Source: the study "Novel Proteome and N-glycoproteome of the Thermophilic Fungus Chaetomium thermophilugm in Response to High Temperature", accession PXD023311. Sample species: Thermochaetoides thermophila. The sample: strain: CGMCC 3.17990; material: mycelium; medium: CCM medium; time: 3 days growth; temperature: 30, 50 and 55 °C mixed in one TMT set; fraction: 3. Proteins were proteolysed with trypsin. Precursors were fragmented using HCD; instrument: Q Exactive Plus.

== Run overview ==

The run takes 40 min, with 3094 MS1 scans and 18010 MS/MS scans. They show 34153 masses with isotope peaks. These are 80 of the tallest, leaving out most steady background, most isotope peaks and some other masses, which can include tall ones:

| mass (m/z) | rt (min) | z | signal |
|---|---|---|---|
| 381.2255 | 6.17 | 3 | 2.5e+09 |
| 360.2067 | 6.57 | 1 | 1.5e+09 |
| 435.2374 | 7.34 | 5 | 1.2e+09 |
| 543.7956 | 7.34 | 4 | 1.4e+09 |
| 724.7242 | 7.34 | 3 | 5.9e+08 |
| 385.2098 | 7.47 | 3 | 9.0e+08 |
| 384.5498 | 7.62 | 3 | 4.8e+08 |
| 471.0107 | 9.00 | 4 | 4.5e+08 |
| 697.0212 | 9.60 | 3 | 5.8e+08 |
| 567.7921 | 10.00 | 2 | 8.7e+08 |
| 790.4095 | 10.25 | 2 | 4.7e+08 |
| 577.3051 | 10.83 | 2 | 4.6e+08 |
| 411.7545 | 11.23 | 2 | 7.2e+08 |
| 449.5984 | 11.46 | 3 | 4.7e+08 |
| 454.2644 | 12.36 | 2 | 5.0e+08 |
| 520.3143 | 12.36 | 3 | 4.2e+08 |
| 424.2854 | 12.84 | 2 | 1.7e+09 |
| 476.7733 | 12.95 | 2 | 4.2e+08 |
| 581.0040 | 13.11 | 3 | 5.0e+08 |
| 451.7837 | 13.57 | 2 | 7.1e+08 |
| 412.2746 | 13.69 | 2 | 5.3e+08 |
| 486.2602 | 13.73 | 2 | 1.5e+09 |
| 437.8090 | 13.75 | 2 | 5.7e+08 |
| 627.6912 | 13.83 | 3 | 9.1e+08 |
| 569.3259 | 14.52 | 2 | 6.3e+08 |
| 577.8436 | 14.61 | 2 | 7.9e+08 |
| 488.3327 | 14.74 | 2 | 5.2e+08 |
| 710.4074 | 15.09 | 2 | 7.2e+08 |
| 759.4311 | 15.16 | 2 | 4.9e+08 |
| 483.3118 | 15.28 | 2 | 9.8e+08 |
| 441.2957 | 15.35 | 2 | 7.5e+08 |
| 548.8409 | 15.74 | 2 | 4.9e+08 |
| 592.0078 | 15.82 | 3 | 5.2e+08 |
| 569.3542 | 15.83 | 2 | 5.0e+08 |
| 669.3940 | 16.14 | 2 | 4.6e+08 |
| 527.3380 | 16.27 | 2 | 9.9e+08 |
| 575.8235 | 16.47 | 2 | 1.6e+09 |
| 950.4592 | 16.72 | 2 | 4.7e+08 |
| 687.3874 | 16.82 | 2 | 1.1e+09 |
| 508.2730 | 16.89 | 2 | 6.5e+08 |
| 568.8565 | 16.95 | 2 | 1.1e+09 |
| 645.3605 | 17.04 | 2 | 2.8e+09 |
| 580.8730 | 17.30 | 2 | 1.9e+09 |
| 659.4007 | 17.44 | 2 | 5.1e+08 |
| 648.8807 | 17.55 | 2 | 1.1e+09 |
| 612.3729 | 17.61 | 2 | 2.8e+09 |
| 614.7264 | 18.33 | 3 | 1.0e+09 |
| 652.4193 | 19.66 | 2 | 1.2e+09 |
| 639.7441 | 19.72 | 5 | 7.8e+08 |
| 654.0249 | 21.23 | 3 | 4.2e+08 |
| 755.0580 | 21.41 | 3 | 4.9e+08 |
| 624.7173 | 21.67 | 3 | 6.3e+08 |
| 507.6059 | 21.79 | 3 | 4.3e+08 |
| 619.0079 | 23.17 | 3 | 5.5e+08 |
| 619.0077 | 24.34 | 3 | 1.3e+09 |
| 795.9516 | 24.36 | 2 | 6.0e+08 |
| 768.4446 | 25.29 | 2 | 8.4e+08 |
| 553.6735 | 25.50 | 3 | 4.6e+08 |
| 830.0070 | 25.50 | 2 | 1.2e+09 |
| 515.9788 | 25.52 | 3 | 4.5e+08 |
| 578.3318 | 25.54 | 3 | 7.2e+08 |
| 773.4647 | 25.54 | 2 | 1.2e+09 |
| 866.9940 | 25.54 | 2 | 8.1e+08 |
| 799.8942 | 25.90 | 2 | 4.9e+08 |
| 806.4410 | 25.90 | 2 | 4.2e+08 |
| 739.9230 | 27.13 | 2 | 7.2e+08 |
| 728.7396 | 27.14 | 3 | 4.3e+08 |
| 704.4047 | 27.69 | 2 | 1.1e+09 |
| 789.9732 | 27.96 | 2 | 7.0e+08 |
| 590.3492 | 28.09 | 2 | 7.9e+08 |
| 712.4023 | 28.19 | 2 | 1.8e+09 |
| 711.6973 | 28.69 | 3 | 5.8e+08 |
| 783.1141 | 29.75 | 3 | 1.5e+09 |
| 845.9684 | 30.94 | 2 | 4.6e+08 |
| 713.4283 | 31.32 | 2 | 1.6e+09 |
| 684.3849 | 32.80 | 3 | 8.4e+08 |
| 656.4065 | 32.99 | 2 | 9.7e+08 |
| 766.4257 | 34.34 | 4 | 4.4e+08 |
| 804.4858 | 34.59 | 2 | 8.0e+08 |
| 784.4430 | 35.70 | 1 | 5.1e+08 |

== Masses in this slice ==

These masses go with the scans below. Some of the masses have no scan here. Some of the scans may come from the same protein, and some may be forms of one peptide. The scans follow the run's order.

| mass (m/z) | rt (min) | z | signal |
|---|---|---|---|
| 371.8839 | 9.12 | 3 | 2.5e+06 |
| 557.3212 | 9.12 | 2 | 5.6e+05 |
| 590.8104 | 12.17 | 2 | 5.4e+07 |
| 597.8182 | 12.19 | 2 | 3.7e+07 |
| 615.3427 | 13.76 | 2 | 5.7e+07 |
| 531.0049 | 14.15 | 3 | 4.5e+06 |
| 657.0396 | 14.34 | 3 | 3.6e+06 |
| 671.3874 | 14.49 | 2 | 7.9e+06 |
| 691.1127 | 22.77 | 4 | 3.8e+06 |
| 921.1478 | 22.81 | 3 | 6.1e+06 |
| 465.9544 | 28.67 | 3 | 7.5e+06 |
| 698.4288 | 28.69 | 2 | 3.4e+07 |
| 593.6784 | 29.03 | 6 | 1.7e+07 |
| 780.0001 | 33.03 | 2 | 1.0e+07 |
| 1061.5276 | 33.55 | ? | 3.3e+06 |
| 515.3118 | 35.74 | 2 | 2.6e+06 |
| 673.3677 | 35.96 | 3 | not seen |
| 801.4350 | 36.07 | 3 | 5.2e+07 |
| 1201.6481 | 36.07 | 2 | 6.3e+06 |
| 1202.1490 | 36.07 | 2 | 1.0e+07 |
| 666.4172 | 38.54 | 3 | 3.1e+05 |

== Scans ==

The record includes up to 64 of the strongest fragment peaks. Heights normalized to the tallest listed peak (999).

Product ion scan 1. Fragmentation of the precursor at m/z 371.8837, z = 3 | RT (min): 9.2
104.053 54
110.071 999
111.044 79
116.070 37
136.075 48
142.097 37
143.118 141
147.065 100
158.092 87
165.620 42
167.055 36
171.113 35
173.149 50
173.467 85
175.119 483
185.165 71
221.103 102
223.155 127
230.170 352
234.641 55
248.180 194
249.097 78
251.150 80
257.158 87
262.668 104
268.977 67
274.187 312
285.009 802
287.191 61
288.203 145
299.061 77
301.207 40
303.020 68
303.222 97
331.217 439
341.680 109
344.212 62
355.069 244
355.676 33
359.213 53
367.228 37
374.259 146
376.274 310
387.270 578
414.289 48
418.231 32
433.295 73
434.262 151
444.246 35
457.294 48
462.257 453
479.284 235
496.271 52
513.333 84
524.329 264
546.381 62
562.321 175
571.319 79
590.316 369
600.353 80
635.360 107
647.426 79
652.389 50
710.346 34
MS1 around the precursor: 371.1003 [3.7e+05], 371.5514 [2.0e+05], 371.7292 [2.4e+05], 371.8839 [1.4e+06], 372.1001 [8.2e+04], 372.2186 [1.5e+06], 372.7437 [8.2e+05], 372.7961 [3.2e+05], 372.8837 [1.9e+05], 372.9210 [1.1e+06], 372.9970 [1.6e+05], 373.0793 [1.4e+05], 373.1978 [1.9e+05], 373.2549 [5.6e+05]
Annotated peaks: 110.071 imm H, 387.270 y_3, 175.119 y_1, 462.257 b_2, 331.217 b_1, 590.316 b_3, 230.170 whole tag, 274.187 y_2, 524.329 y_4, 562.321 a_3, 434.262 a_2, 223.155 HI-CO internal, 635.360 y_5-NH3, 262.668 y_4²⁺, 303.222 a_1, 257.158 y_2-NH3, 158.092 y_1-NH3, 251.150 HI internal, 104.053 imm M, 652.389 y_5, 444.246 b_2-H2O, 710.346 b_4-NH3, 355.676 b_4-NH3²⁺
Putative peptide: [TMT6plex]-TMQHIVR
P(correct): 99%

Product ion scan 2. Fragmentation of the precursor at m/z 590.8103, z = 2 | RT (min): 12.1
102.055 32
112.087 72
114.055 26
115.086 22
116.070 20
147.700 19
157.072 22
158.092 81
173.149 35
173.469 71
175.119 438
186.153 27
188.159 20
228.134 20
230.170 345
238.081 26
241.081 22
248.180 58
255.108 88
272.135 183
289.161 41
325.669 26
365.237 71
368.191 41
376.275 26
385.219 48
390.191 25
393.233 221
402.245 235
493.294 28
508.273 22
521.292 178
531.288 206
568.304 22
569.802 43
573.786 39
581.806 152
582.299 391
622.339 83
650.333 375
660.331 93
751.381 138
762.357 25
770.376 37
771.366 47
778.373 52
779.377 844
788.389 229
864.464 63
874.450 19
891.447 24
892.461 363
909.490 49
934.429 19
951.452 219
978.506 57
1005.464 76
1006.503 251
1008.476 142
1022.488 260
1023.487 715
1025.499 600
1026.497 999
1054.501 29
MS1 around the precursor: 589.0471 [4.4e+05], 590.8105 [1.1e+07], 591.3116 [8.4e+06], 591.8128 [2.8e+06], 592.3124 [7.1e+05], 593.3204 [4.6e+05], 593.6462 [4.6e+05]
Annotated peaks: 779.377 b_4, 175.119 y_1, 582.299 prec-NH3²⁺, 650.333 b_3, 892.461 b_5, 230.170 whole tag, 1006.503 b_6, 402.245 y_3, 788.389 y_6, 393.233 b_1, 531.288 y_4, 272.135 y_2-NH3, 521.292 b_2, 581.806 prec-H2O²⁺, 751.381 a_4, 660.331 y_5, 622.339 a_3, 158.092 y_1-NH3, 112.087 imm R-NH3, 365.237 a_1, 864.464 a_5, 978.506 a_6, 385.219 y_3-NH3, 771.366 y_6-NH3, 289.161 y_2, 770.376 y_6-H2O, 102.055 imm E, 493.294 a_2, 762.357 b_4-NH3, 228.134 LN internal, 874.450 b_5-H2O
Putative peptide: [TMT6plex]-YQEELNR
P(correct): 99%

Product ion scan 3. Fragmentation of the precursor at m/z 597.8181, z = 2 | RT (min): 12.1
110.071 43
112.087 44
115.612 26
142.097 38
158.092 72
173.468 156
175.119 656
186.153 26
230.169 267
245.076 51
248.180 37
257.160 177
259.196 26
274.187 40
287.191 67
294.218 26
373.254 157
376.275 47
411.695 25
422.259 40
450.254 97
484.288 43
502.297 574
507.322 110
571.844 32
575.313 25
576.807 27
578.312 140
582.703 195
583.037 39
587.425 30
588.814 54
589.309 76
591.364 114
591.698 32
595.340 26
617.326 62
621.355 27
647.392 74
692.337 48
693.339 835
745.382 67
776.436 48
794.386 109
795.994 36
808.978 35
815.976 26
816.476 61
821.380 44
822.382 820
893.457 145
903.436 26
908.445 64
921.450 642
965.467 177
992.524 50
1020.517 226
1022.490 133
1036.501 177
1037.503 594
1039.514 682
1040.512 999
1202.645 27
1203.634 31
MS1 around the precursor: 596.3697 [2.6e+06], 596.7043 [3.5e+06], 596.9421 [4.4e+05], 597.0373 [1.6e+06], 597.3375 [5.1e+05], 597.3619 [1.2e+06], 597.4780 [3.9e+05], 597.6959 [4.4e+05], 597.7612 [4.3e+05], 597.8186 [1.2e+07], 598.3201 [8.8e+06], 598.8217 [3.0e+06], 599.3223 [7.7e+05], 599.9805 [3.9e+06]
Annotated peaks: 693.339 b_4, 822.382 b_5, 175.119 y_1, 921.450 b_6, 502.297 y_4, 230.169 whole tag, 1020.517 b_7, 257.160 y_2-NH3, 373.254 y_3, 893.457 a_6, 578.312 b_3, 794.386 a_5, 450.254 b_2, 589.309 prec-NH3²⁺, 158.092 y_1-NH3, 745.382 y_6, 287.191 b_1, 908.445 y_7, 617.326 y_5, 588.814 prec-H2O²⁺, 245.076 DE internal, 992.524 a_7, 112.087 imm R-NH3, 484.288 y_4-H2O, 422.259 a_2, 274.187 y_2, 259.196 a_1, 903.436 b_6-H2O
Putative peptide: [TMT6plex]-GYQDEVVR
P(correct): 99%

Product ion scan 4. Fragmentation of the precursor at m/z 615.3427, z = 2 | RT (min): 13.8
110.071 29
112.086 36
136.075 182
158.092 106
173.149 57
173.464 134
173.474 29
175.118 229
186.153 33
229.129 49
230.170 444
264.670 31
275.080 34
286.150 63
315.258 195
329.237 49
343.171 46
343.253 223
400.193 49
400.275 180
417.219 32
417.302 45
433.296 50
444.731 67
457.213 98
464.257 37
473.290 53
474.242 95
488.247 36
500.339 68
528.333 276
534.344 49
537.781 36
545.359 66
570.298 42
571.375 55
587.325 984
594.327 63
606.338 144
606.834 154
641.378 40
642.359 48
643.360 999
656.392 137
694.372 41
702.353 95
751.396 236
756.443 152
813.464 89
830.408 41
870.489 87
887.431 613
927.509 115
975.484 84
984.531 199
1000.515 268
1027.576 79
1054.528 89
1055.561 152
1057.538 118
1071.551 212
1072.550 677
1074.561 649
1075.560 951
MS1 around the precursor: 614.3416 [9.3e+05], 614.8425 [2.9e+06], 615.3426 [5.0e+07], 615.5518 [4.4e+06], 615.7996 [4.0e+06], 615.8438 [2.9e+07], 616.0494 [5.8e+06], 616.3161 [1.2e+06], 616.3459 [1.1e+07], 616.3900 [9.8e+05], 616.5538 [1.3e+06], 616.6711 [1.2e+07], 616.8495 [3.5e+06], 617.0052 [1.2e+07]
Annotated peaks: 643.360 b_4, 587.325 y_7, 887.431 y_10, 230.170 whole tag, 528.333 b_3, 175.118 y_1, 343.253 b_1, 984.531 b_9, 315.258 a_1, 400.275 b_2, 606.834 prec-NH3²⁺, 756.443 b_5, 1055.561 b_10, 606.338 prec-H2O²⁺, 927.509 b_8, 158.092 y_1-NH3, 457.213 y_6-NH3, 474.242 y_6, 702.353 y_8, 813.464 b_6, 870.489 b_7, 1027.576 a_10, 500.339 a_3, 286.150 y_3-NH3, 400.193 y_5-NH3, 229.129 y_2-NH3, 343.171 y_4-NH3, 570.298 y_7-NH3, 830.408 y_9, 112.086 imm R-NH3, 417.219 y_5
Putative peptide: [TMT6plex]-LGQDIGGGGAR
P(correct): 99%

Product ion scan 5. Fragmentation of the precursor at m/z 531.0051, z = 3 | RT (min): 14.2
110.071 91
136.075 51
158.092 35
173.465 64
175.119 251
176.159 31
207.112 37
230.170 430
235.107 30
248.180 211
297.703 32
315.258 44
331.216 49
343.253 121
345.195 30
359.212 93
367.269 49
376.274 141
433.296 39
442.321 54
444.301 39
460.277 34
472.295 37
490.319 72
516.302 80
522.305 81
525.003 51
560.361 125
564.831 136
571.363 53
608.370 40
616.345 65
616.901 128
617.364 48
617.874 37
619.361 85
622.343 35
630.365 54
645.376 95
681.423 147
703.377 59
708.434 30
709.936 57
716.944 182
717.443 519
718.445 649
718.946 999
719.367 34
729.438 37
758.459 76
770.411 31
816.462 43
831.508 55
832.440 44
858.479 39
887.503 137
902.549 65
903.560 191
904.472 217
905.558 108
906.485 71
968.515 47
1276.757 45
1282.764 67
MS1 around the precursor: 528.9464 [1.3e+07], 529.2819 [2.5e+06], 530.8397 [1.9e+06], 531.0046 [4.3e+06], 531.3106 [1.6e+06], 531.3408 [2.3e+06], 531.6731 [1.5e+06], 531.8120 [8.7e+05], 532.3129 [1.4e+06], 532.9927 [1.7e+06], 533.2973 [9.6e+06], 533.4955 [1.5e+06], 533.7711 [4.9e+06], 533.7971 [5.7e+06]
Annotated peaks: 230.170 whole tag, 376.274 y_1, 616.901 y_7²⁺, 560.361 y_6²⁺, 359.212 b_1, 630.365 b_4, 525.003 prec-H2O³⁺, 367.269 y_2²⁺, 331.216 a_1, 608.370 b_7²⁺, 444.301 a_2, 858.479 b_6, 472.295 b_2, 729.438 b_5
Putative peptide: [TMT6plex]-EISAVEK[TMT6plex]K[TMT6plex]
P(correct): 90%

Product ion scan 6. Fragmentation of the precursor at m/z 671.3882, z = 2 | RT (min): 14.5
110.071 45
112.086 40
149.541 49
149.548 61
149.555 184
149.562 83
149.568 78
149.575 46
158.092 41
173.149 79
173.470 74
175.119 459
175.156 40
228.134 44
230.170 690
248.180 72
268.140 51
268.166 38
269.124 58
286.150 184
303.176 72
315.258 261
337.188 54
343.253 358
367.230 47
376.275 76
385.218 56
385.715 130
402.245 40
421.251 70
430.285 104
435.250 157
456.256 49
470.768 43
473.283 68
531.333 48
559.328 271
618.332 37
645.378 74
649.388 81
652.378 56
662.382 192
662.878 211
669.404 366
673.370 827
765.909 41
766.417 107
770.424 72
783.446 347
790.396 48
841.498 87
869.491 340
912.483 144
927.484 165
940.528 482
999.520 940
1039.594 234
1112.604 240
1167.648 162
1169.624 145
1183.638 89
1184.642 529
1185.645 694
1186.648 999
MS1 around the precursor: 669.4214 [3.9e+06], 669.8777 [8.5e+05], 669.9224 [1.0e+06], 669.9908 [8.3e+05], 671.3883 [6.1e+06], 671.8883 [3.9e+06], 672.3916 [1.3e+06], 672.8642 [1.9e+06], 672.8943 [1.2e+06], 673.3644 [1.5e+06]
Annotated peaks: 999.520 y_9, 673.370 b_4, 230.170 whole tag, 940.528 b_7, 175.119 y_1, 669.404 y_6, 343.253 b_1, 783.446 y_7, 869.491 b_6, 559.328 b_3, 315.258 a_1, 1039.594 b_8, 662.878 prec-NH3²⁺, 662.382 prec-H2O²⁺, 286.150 y_2-NH3, 1167.648 b_9, 912.483 y_8, 766.417 y_7-NH3, 430.285 b_2, 841.498 a_6, 645.378 a_4, 303.176 y_2, 770.424 b_5, 473.283 y_4, 385.218 y_3-NH3, 652.378 y_6-NH3, 456.256 y_4-NH3, 531.333 a_3, 228.134 VQ internal, 158.092 y_1-NH3, 402.245 y_3, 112.086 imm R-NH3, 268.166 PVA internal
Putative peptide: [TMT6plex]-ISENPVAVQR
P(correct): 99%

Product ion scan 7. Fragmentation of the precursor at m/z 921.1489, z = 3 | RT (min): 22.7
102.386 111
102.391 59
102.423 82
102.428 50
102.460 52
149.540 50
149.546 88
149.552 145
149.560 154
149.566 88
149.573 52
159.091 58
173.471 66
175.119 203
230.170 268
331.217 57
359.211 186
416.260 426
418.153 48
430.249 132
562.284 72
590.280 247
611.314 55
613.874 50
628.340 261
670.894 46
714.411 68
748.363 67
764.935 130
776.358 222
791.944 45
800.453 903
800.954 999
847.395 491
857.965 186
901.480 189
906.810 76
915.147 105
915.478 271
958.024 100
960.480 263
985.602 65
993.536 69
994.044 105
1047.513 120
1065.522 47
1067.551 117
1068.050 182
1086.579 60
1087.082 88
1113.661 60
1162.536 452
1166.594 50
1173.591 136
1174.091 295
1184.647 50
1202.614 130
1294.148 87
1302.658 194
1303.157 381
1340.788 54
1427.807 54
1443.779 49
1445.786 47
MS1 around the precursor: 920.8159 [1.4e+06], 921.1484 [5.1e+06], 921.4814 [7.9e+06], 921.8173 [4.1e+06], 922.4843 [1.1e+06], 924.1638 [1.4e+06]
Annotated peaks: 800.954 y_13²⁺ 13C, 800.453 y_13²⁺, 847.395 b_5, 1162.536 b_8, 416.260 y_3, 1174.091 b_18²⁺ 13C, 915.478 prec-NH3³⁺, 230.170 whole tag, 960.480 b_6, 628.340 y_5, 590.280 b_3, 776.358 b_4, 175.119 y_1, 901.480 y_15²⁺, 857.965 y_14²⁺, 359.211 b_1, 1068.050 b_16²⁺ 13C, 1173.591 b_18²⁺, 430.249 b_2, 764.935 y_12²⁺, 1047.513 b_7, 1067.551 b_16²⁺, 994.044 y_17²⁺ 13C, 915.147 prec-H2O³⁺, 958.024 y_16²⁺, 1087.082 y_18²⁺ 13C, 562.284 a_3, 993.536 y_17²⁺, 714.411 y_11²⁺, 748.363 a_4, 985.602 y_6, 1086.579 y_18²⁺, 1113.661 y_7, 159.091 imm W, 331.217 a_1, 611.314 y_5-NH3, 1427.807 y_11, 1340.788 y_10, 613.874 y_8²⁺, 1166.594 y_19²⁺, 418.153 AC[Carbamidomethyl]W internal, 670.894 y_10²⁺, 791.944 y_13-NH3²⁺
Putative peptide: [TMT6plex]-EAC[Carbamidomethyl]WAISN[Deamidated]ATSGGLQK[TMT6plex]PDQIR
P(correct): 99%

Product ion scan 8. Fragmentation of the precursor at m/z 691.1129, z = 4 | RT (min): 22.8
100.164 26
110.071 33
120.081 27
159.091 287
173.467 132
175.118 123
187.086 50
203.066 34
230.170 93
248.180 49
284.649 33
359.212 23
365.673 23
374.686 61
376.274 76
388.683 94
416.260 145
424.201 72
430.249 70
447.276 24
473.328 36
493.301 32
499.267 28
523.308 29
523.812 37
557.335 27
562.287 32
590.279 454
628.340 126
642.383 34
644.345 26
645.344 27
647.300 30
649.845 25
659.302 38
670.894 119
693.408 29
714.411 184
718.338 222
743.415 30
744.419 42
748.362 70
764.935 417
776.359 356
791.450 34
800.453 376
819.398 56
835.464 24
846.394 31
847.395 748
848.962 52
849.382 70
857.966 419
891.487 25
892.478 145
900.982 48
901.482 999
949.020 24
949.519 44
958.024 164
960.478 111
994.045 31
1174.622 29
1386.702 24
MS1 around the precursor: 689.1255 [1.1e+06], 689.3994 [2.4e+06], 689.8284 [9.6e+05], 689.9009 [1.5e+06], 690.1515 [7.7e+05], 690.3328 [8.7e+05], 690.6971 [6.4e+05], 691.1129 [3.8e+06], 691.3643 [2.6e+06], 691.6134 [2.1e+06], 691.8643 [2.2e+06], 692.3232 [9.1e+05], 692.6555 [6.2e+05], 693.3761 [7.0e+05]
The same neutral mass as scan 7, at another charge and at about the same time. Shared peaks include that scan's y_5, y_10²⁺, y_11²⁺, y_12²⁺, y_13²⁺, y_14²⁺, y_15²⁺ and y_16²⁺.
Annotated peaks: 901.482 y_15²⁺, 847.395 b_5, 590.279 b_3, 857.966 y_14²⁺, 764.935 y_12²⁺, 800.453 y_13²⁺, 776.359 b_4, 159.091 imm W, 714.411 y_11²⁺, 958.024 y_16²⁺, 892.478 y_15-H2O²⁺, 416.260 y_3, 628.340 y_5, 175.118 y_1, 670.894 y_10²⁺, 960.478 b_6, 230.170 whole tag, 430.249 b_2, 748.362 a_4, 819.398 a_5, 848.962 y_14-H2O²⁺, 949.519 y_16-NH3²⁺, 203.066 SN[Deamidated] internal, 791.450 y_13-H2O²⁺, 642.383 y_9²⁺, 562.287 a_3, 493.301 y_6²⁺, 557.335 y_7²⁺, 949.020 y_16-H2O²⁺, 359.212 b_1
Putative peptide: [TMT6plex]-EAC[Carbamidomethyl]WAISN[Deamidated]ATSGGLQK[TMT6plex]PDQIR
P(correct): 98%

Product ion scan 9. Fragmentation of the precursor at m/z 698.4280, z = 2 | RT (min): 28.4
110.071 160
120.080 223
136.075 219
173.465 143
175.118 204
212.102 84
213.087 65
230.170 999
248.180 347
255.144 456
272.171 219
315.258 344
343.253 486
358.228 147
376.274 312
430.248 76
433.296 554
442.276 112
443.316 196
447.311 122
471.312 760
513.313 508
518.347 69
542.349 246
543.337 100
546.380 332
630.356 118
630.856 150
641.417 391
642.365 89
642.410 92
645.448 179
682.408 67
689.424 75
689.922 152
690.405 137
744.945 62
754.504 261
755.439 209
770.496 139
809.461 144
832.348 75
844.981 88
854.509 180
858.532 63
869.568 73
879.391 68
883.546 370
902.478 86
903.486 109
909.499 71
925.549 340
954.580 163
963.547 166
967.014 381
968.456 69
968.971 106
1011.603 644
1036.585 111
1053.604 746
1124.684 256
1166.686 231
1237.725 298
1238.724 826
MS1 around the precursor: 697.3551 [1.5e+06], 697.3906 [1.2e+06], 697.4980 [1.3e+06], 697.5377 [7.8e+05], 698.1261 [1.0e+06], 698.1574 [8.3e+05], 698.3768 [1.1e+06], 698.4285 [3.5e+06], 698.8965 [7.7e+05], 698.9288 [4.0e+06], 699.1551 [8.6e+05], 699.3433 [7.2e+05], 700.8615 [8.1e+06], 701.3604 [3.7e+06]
Annotated peaks: 230.170 whole tag, 471.312 b_2, 1053.604 y_10, 1011.603 b_8, 513.313 y_5, 343.253 b_1, 255.144 y_2-NH3, 641.417 b_4, 883.546 b_6, 315.258 a_1, 925.549 y_9, 754.504 b_5, 1124.684 b_9, 542.349 b_3, 272.171 y_2, 755.439 y_7, 175.118 y_1, 443.316 a_2, 854.509 y_8, 954.580 b_7, 689.922 prec-NH3²⁺, 442.276 y_4, 1036.585 y_10-NH3, 689.424 prec-H2O²⁺
Putative peptide: [TMT6plex]-IQAVIEAGIPR
P(correct): 99%

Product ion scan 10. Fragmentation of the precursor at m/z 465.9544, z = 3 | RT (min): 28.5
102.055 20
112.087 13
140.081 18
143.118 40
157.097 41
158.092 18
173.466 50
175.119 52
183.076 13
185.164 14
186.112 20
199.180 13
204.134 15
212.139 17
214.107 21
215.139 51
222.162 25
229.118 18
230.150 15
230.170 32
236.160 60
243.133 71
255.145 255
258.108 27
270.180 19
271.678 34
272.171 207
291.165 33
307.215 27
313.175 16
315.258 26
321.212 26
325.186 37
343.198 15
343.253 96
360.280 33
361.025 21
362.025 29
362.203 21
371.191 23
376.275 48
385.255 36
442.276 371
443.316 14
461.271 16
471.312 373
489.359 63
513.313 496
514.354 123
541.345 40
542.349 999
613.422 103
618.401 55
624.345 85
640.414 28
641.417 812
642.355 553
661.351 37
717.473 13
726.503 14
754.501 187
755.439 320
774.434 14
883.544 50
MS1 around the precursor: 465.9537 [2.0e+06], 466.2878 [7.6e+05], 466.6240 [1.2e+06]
The same neutral mass as scan 9, in a different charge state and at about the same time. Recurring here: scan 9's b_4, b_5, b_6, y_1, y_2, y_4, y_5 and y_7.
Annotated peaks: 542.349 b_3, 641.417 b_4, 642.355 y_6, 513.313 y_5, 471.312 b_2, 442.276 y_4, 755.439 y_7, 255.145 y_2-NH3, 272.171 y_2, 754.501 b_5, 514.354 a_3, 613.422 a_4, 343.253 b_1, 624.345 y_6-H2O, 243.133 IE internal, 175.119 y_1, 215.139 IE-CO internal, 883.544 b_6, 385.255 y_3, 230.170 whole tag, 258.108 EAG internal, 315.258 a_1, 371.191 IEAG internal, 102.055 imm E, 158.092 y_1-NH3, 443.316 a_2, 726.503 a_5, 112.087 imm R-NH3
Putative peptide: [TMT6plex]-IQAVIEAGIPR
P(correct): 99%

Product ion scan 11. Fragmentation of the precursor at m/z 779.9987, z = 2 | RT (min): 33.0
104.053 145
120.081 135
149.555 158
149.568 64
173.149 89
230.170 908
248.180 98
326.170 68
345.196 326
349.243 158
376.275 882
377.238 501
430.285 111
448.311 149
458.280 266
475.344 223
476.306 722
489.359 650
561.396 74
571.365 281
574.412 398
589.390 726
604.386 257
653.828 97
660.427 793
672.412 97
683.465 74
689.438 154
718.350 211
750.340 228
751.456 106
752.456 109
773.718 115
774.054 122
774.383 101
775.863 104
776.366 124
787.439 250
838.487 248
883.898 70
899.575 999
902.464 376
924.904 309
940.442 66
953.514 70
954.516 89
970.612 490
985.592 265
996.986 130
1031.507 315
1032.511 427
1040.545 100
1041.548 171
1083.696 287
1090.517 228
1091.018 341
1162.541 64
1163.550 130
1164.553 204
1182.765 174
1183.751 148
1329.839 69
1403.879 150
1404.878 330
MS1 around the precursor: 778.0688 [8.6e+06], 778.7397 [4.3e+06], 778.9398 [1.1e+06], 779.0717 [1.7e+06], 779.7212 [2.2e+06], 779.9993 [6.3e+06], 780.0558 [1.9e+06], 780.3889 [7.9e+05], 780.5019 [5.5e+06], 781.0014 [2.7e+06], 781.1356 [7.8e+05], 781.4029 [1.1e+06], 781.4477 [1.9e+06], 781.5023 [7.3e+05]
Annotated peaks: 899.575 y_6, 230.170 whole tag, 376.275 y_1, 660.427 b_4, 589.390 b_3, 476.306 b_2, 377.238 b_1, 970.612 y_7, 574.412 y_3, 1083.696 y_8, 985.592 b_7, 475.344 y_2, 1182.765 y_9, 349.243 a_1, 689.438 y_4, 448.311 a_2, 120.081 imm F, 672.412 y_4-NH3, 561.396 a_3, 326.170 PLD internal
Putative peptide: [TMT6plex]-FVIAPLDVVK[TMT6plex]
P(correct): 99%

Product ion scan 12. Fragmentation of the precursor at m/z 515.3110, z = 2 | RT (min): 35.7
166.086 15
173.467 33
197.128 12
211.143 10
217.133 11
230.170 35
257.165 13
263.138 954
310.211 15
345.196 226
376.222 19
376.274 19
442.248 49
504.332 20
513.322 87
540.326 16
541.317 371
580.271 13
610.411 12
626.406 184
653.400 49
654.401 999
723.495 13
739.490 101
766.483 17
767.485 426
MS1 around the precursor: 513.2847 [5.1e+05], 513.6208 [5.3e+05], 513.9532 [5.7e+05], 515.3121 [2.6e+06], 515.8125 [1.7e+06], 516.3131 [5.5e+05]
Annotated peaks: 654.401 b_4, 263.138 y_2, 767.485 b_5, 541.317 b_3, 345.196 b_1, 626.406 a_4, 739.490 a_5, 513.322 a_3, 442.248 b_2, 230.170 whole tag, 376.222 y_3, 310.211 PVL internal, 166.086 y_1, 197.128 PV internal, 211.143 LP internal
Putative peptide: [TMT6plex]-DPVLLPF
P(correct): 99%

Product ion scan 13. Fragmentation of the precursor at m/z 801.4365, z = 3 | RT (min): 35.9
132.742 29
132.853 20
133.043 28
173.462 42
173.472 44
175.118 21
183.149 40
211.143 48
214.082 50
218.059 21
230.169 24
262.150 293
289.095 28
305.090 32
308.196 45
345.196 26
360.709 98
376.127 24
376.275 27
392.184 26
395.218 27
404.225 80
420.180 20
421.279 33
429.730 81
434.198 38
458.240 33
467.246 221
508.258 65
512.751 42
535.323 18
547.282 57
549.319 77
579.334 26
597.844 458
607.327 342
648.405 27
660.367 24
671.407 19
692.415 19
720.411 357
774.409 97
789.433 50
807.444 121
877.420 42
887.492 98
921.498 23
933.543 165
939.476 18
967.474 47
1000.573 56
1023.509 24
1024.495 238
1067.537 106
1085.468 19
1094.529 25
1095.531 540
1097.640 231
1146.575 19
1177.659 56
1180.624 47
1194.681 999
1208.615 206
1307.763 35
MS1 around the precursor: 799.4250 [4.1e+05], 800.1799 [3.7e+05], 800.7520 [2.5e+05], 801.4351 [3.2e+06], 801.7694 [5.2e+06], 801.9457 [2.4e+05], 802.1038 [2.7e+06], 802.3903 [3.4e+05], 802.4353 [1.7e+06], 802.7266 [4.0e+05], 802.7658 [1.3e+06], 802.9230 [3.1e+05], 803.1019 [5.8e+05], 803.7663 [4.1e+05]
Annotated peaks: 1194.681 y_11, 1095.531 b_8, 597.844 y_11²⁺, 720.411 b_4, 607.327 b_3, 262.150 y_2, 1024.495 b_7, 1208.615 b_9, 807.444 b_5, 1067.537 a_8, 887.492 y_8, 774.409 y_7, 549.319 y_10²⁺, 508.258 b_2, 547.282 y_5, 1177.659 y_11-NH3, 1000.573 y_9, 789.433 b_5-H2O, 211.143 LP internal, 967.474 b_6, 1180.624 a_9, 308.196 LPP internal, 183.149 LP-CO internal, 434.198 y_4, 1307.763 y_12, 421.279 LPPL internal, 305.090 SC[Carbamidomethyl]G internal, 289.095 C[Carbamidomethyl]GA internal, 133.043 imm C(cam), 648.405 PPLLNL internal, 579.334 a_3, 345.196 b_1, 230.169 whole tag, 660.367 y_6, 376.127 SC[Carbamidomethyl]GA internal, 175.118 y_1, 218.059 C[Carbamidomethyl]G internal, 692.415 a_4, 939.476 a_6, 535.323 PPLLN internal
Putative peptide: [TMT6plex]-DYVLSC[Carbamidomethyl]GALPPLLNLLGDSR
P(correct): 99%

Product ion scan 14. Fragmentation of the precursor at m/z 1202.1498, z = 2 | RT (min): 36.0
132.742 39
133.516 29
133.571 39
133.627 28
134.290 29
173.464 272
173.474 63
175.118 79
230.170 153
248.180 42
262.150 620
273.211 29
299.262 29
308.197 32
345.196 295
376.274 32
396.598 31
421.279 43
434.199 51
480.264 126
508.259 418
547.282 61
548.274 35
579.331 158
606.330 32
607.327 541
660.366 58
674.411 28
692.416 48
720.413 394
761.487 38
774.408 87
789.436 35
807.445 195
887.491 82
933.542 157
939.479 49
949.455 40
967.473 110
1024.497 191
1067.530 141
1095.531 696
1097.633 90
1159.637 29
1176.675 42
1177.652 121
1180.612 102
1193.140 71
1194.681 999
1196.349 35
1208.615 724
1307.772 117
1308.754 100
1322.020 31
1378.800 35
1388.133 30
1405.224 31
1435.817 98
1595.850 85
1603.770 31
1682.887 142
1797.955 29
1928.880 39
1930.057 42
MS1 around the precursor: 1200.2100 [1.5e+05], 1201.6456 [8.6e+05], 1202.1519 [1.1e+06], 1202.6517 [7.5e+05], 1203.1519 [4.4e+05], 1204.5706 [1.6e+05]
Annotated peaks: 1194.681 y_11, 1208.615 b_9, 1095.531 b_8, 262.150 y_2, 607.327 b_3, 508.259 b_2, 720.413 b_4, 345.196 b_1, 807.445 b_5, 1024.497 b_7, 579.331 a_3, 230.170 whole tag, 1682.887 y_16, 1067.530 a_8, 480.264 a_2, 1177.652 y_11-NH3, 1307.772 y_12, 967.473 b_6, 1435.817 y_14, 1097.633 y_10, 774.408 y_7, 1595.850 y_15, 887.491 y_8, 175.118 y_1, 1193.140 prec-NH3²⁺, 547.282 y_5, 660.366 y_6, 434.199 y_4, 939.479 a_6, 692.416 a_4, 421.279 LPPL internal, 1176.675 y_11-H2O, 949.455 b_6-H2O, 1378.800 y_13, 789.436 b_5-H2O, 308.197 LPP internal
Putative peptide: [TMT6plex]-DYVLSC[Carbamidomethyl]GALPPLLNLLGDSR picked at isotope +1
P(correct): 99%

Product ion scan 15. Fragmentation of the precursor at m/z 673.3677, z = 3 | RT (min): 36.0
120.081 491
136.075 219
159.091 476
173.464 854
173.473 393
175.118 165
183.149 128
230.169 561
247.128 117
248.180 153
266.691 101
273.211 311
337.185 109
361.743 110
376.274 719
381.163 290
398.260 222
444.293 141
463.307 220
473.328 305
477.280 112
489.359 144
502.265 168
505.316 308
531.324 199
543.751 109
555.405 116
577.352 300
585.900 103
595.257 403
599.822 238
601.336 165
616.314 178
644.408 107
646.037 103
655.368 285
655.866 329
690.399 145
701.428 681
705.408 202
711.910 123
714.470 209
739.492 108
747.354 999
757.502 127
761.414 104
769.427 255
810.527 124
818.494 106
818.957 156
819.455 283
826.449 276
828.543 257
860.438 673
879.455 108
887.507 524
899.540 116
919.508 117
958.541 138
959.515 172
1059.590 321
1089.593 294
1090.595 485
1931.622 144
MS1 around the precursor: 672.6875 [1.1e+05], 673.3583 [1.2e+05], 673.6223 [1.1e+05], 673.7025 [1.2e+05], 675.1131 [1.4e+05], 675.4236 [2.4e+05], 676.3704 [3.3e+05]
Annotated peaks: 747.354 b_4, 701.428 y_7, 860.438 b_5, 230.169 whole tag, 887.507 y_8, 159.091 imm W, 1059.590 y_10, 531.324 y_5, 175.118 y_1, 444.293 y_4, 958.541 y_9, 644.408 y_6
Putative peptide: [TMT6plex]-ELC[Carbamidomethyl]DLVTAWGLSGVIR
P(correct): 99%

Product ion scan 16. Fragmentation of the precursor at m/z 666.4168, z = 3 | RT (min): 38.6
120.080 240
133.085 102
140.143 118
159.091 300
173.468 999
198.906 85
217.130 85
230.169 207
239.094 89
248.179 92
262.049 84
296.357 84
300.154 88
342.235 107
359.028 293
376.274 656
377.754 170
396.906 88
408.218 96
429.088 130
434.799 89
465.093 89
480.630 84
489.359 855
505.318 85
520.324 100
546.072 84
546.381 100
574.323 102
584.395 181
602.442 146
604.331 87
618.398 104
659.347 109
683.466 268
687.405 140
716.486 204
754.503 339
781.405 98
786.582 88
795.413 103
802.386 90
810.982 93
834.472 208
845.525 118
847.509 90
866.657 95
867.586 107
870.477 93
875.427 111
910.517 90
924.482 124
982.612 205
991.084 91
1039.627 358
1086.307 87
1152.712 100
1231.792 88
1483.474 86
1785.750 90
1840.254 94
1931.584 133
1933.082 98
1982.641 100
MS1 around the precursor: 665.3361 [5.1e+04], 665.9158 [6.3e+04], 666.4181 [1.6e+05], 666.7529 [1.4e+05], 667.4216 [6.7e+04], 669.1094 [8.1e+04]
Annotated peaks: 489.359 y_2, 376.274 y_1, 1039.627 b_8, 754.503 b_5, 683.466 b_4, 230.169 whole tag, 982.612 b_7, 716.486 y_4, 584.395 b_3, 602.442 y_3, 845.525 y_5, 867.586 b_6, 1152.712 b_9, 300.154 ALD internal
Putative peptide: [TMT6plex]-IIQVALDGLENILK[TMT6plex]
P(correct): 99%

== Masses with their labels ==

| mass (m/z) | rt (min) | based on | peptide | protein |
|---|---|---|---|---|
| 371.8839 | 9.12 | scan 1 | [TMT6plex]-TMQHIVR | Mitochondrial thiamine pyrophosphate carrier 1 (G0SDU9) |
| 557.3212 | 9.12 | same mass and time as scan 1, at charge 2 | [TMT6plex]-TMQHIVR | Mitochondrial thiamine pyrophosphate carrier 1 (G0SDU9) |
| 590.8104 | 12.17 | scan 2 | [TMT6plex]-YQEELNR | CTHT_0041430 |
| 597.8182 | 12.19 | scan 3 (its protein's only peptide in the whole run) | [TMT6plex]-GYQDEVVR | Nitronate monooxygenase domain-containing protein (G0SI66) (rests on one peptide) |
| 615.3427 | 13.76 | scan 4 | [TMT6plex]-LGQDIGGGGAR | CTHT_0041430 |
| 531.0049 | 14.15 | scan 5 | [TMT6plex]-EISAVEK[TMT6plex]K[TMT6plex] | CTHT_0041430 |
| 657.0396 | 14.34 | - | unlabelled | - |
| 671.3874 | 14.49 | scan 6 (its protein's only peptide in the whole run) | [TMT6plex]-ISENPVAVQR | VHS domain-containing protein (G0S921) (rests on one peptide) |
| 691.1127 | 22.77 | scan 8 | [TMT6plex]-EAC[Carbamidomethyl]WAISN[Deamidated]ATSGGLQK[TMT6plex]PDQIR | Importin subunit alpha (G0SDT2) |
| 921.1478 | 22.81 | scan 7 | [TMT6plex]-EAC[Carbamidomethyl]WAISN[Deamidated]ATSGGLQK[TMT6plex]PDQIR | Importin subunit alpha (G0SDT2) |
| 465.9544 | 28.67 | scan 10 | [TMT6plex]-IQAVIEAGIPR | Importin subunit alpha (G0SDT2) |
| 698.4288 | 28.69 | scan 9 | [TMT6plex]-IQAVIEAGIPR | Importin subunit alpha (G0SDT2) |
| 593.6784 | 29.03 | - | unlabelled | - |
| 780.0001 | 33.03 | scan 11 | [TMT6plex]-FVIAPLDVVK[TMT6plex] | Mitochondrial thiamine pyrophosphate carrier 1 (G0SDU9) |
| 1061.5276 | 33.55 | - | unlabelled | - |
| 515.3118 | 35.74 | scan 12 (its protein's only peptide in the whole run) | [TMT6plex]-DPVLLPF | 1-acyl-sn-glycerol-3-phosphate acyltransferase (G0SHJ0) (rests on one peptide) |
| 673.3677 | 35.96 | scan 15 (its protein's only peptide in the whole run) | [TMT6plex]-ELC[Carbamidomethyl]DLVTAWGLSGVIR | Uncharacterized protein (G0S2Z1) (rests on one peptide) |
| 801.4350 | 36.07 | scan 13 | [TMT6plex]-DYVLSC[Carbamidomethyl]GALPPLLNLLGDSR | Importin subunit alpha (G0SDT2) |
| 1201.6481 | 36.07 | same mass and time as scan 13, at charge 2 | [TMT6plex]-DYVLSC[Carbamidomethyl]GALPPLLNLLGDSR | Importin subunit alpha (G0SDT2) |
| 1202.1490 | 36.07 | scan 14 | [TMT6plex]-DYVLSC[Carbamidomethyl]GALPPLLNLLGDSR picked at isotope +1 | Importin subunit alpha (G0SDT2) |
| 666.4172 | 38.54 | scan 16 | [TMT6plex]-IIQVALDGLENILK[TMT6plex] | Importin subunit alpha (G0SDT2) |

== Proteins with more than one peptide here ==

- Scans 1 and 11: 2 peptides of Mitochondrial thiamine pyrophosphate carrier 1 (CTHT_0053070, G0SDU9, Chaetomium thermophilum). These scans cover residues 32-41 and 75-81 of its 329 residues.
- Scans 2, 4 and 5: 3 peptides of F-actin-capping protein subunit alpha (CTHT_0041430, P9WF01, Chaetomium thermophilum). These scans cover residues 215-229 and 263-273 of its 274 residues.
- Scans 7, 8, 9, 10, 13, 14 and 16: 4 peptides of Importin subunit alpha (CTHT_0052900, G0SDT2, Chaetomium thermophilum). These scans cover residues 202-221, 286-296, 396-416 and 438-451 of its 545 residues.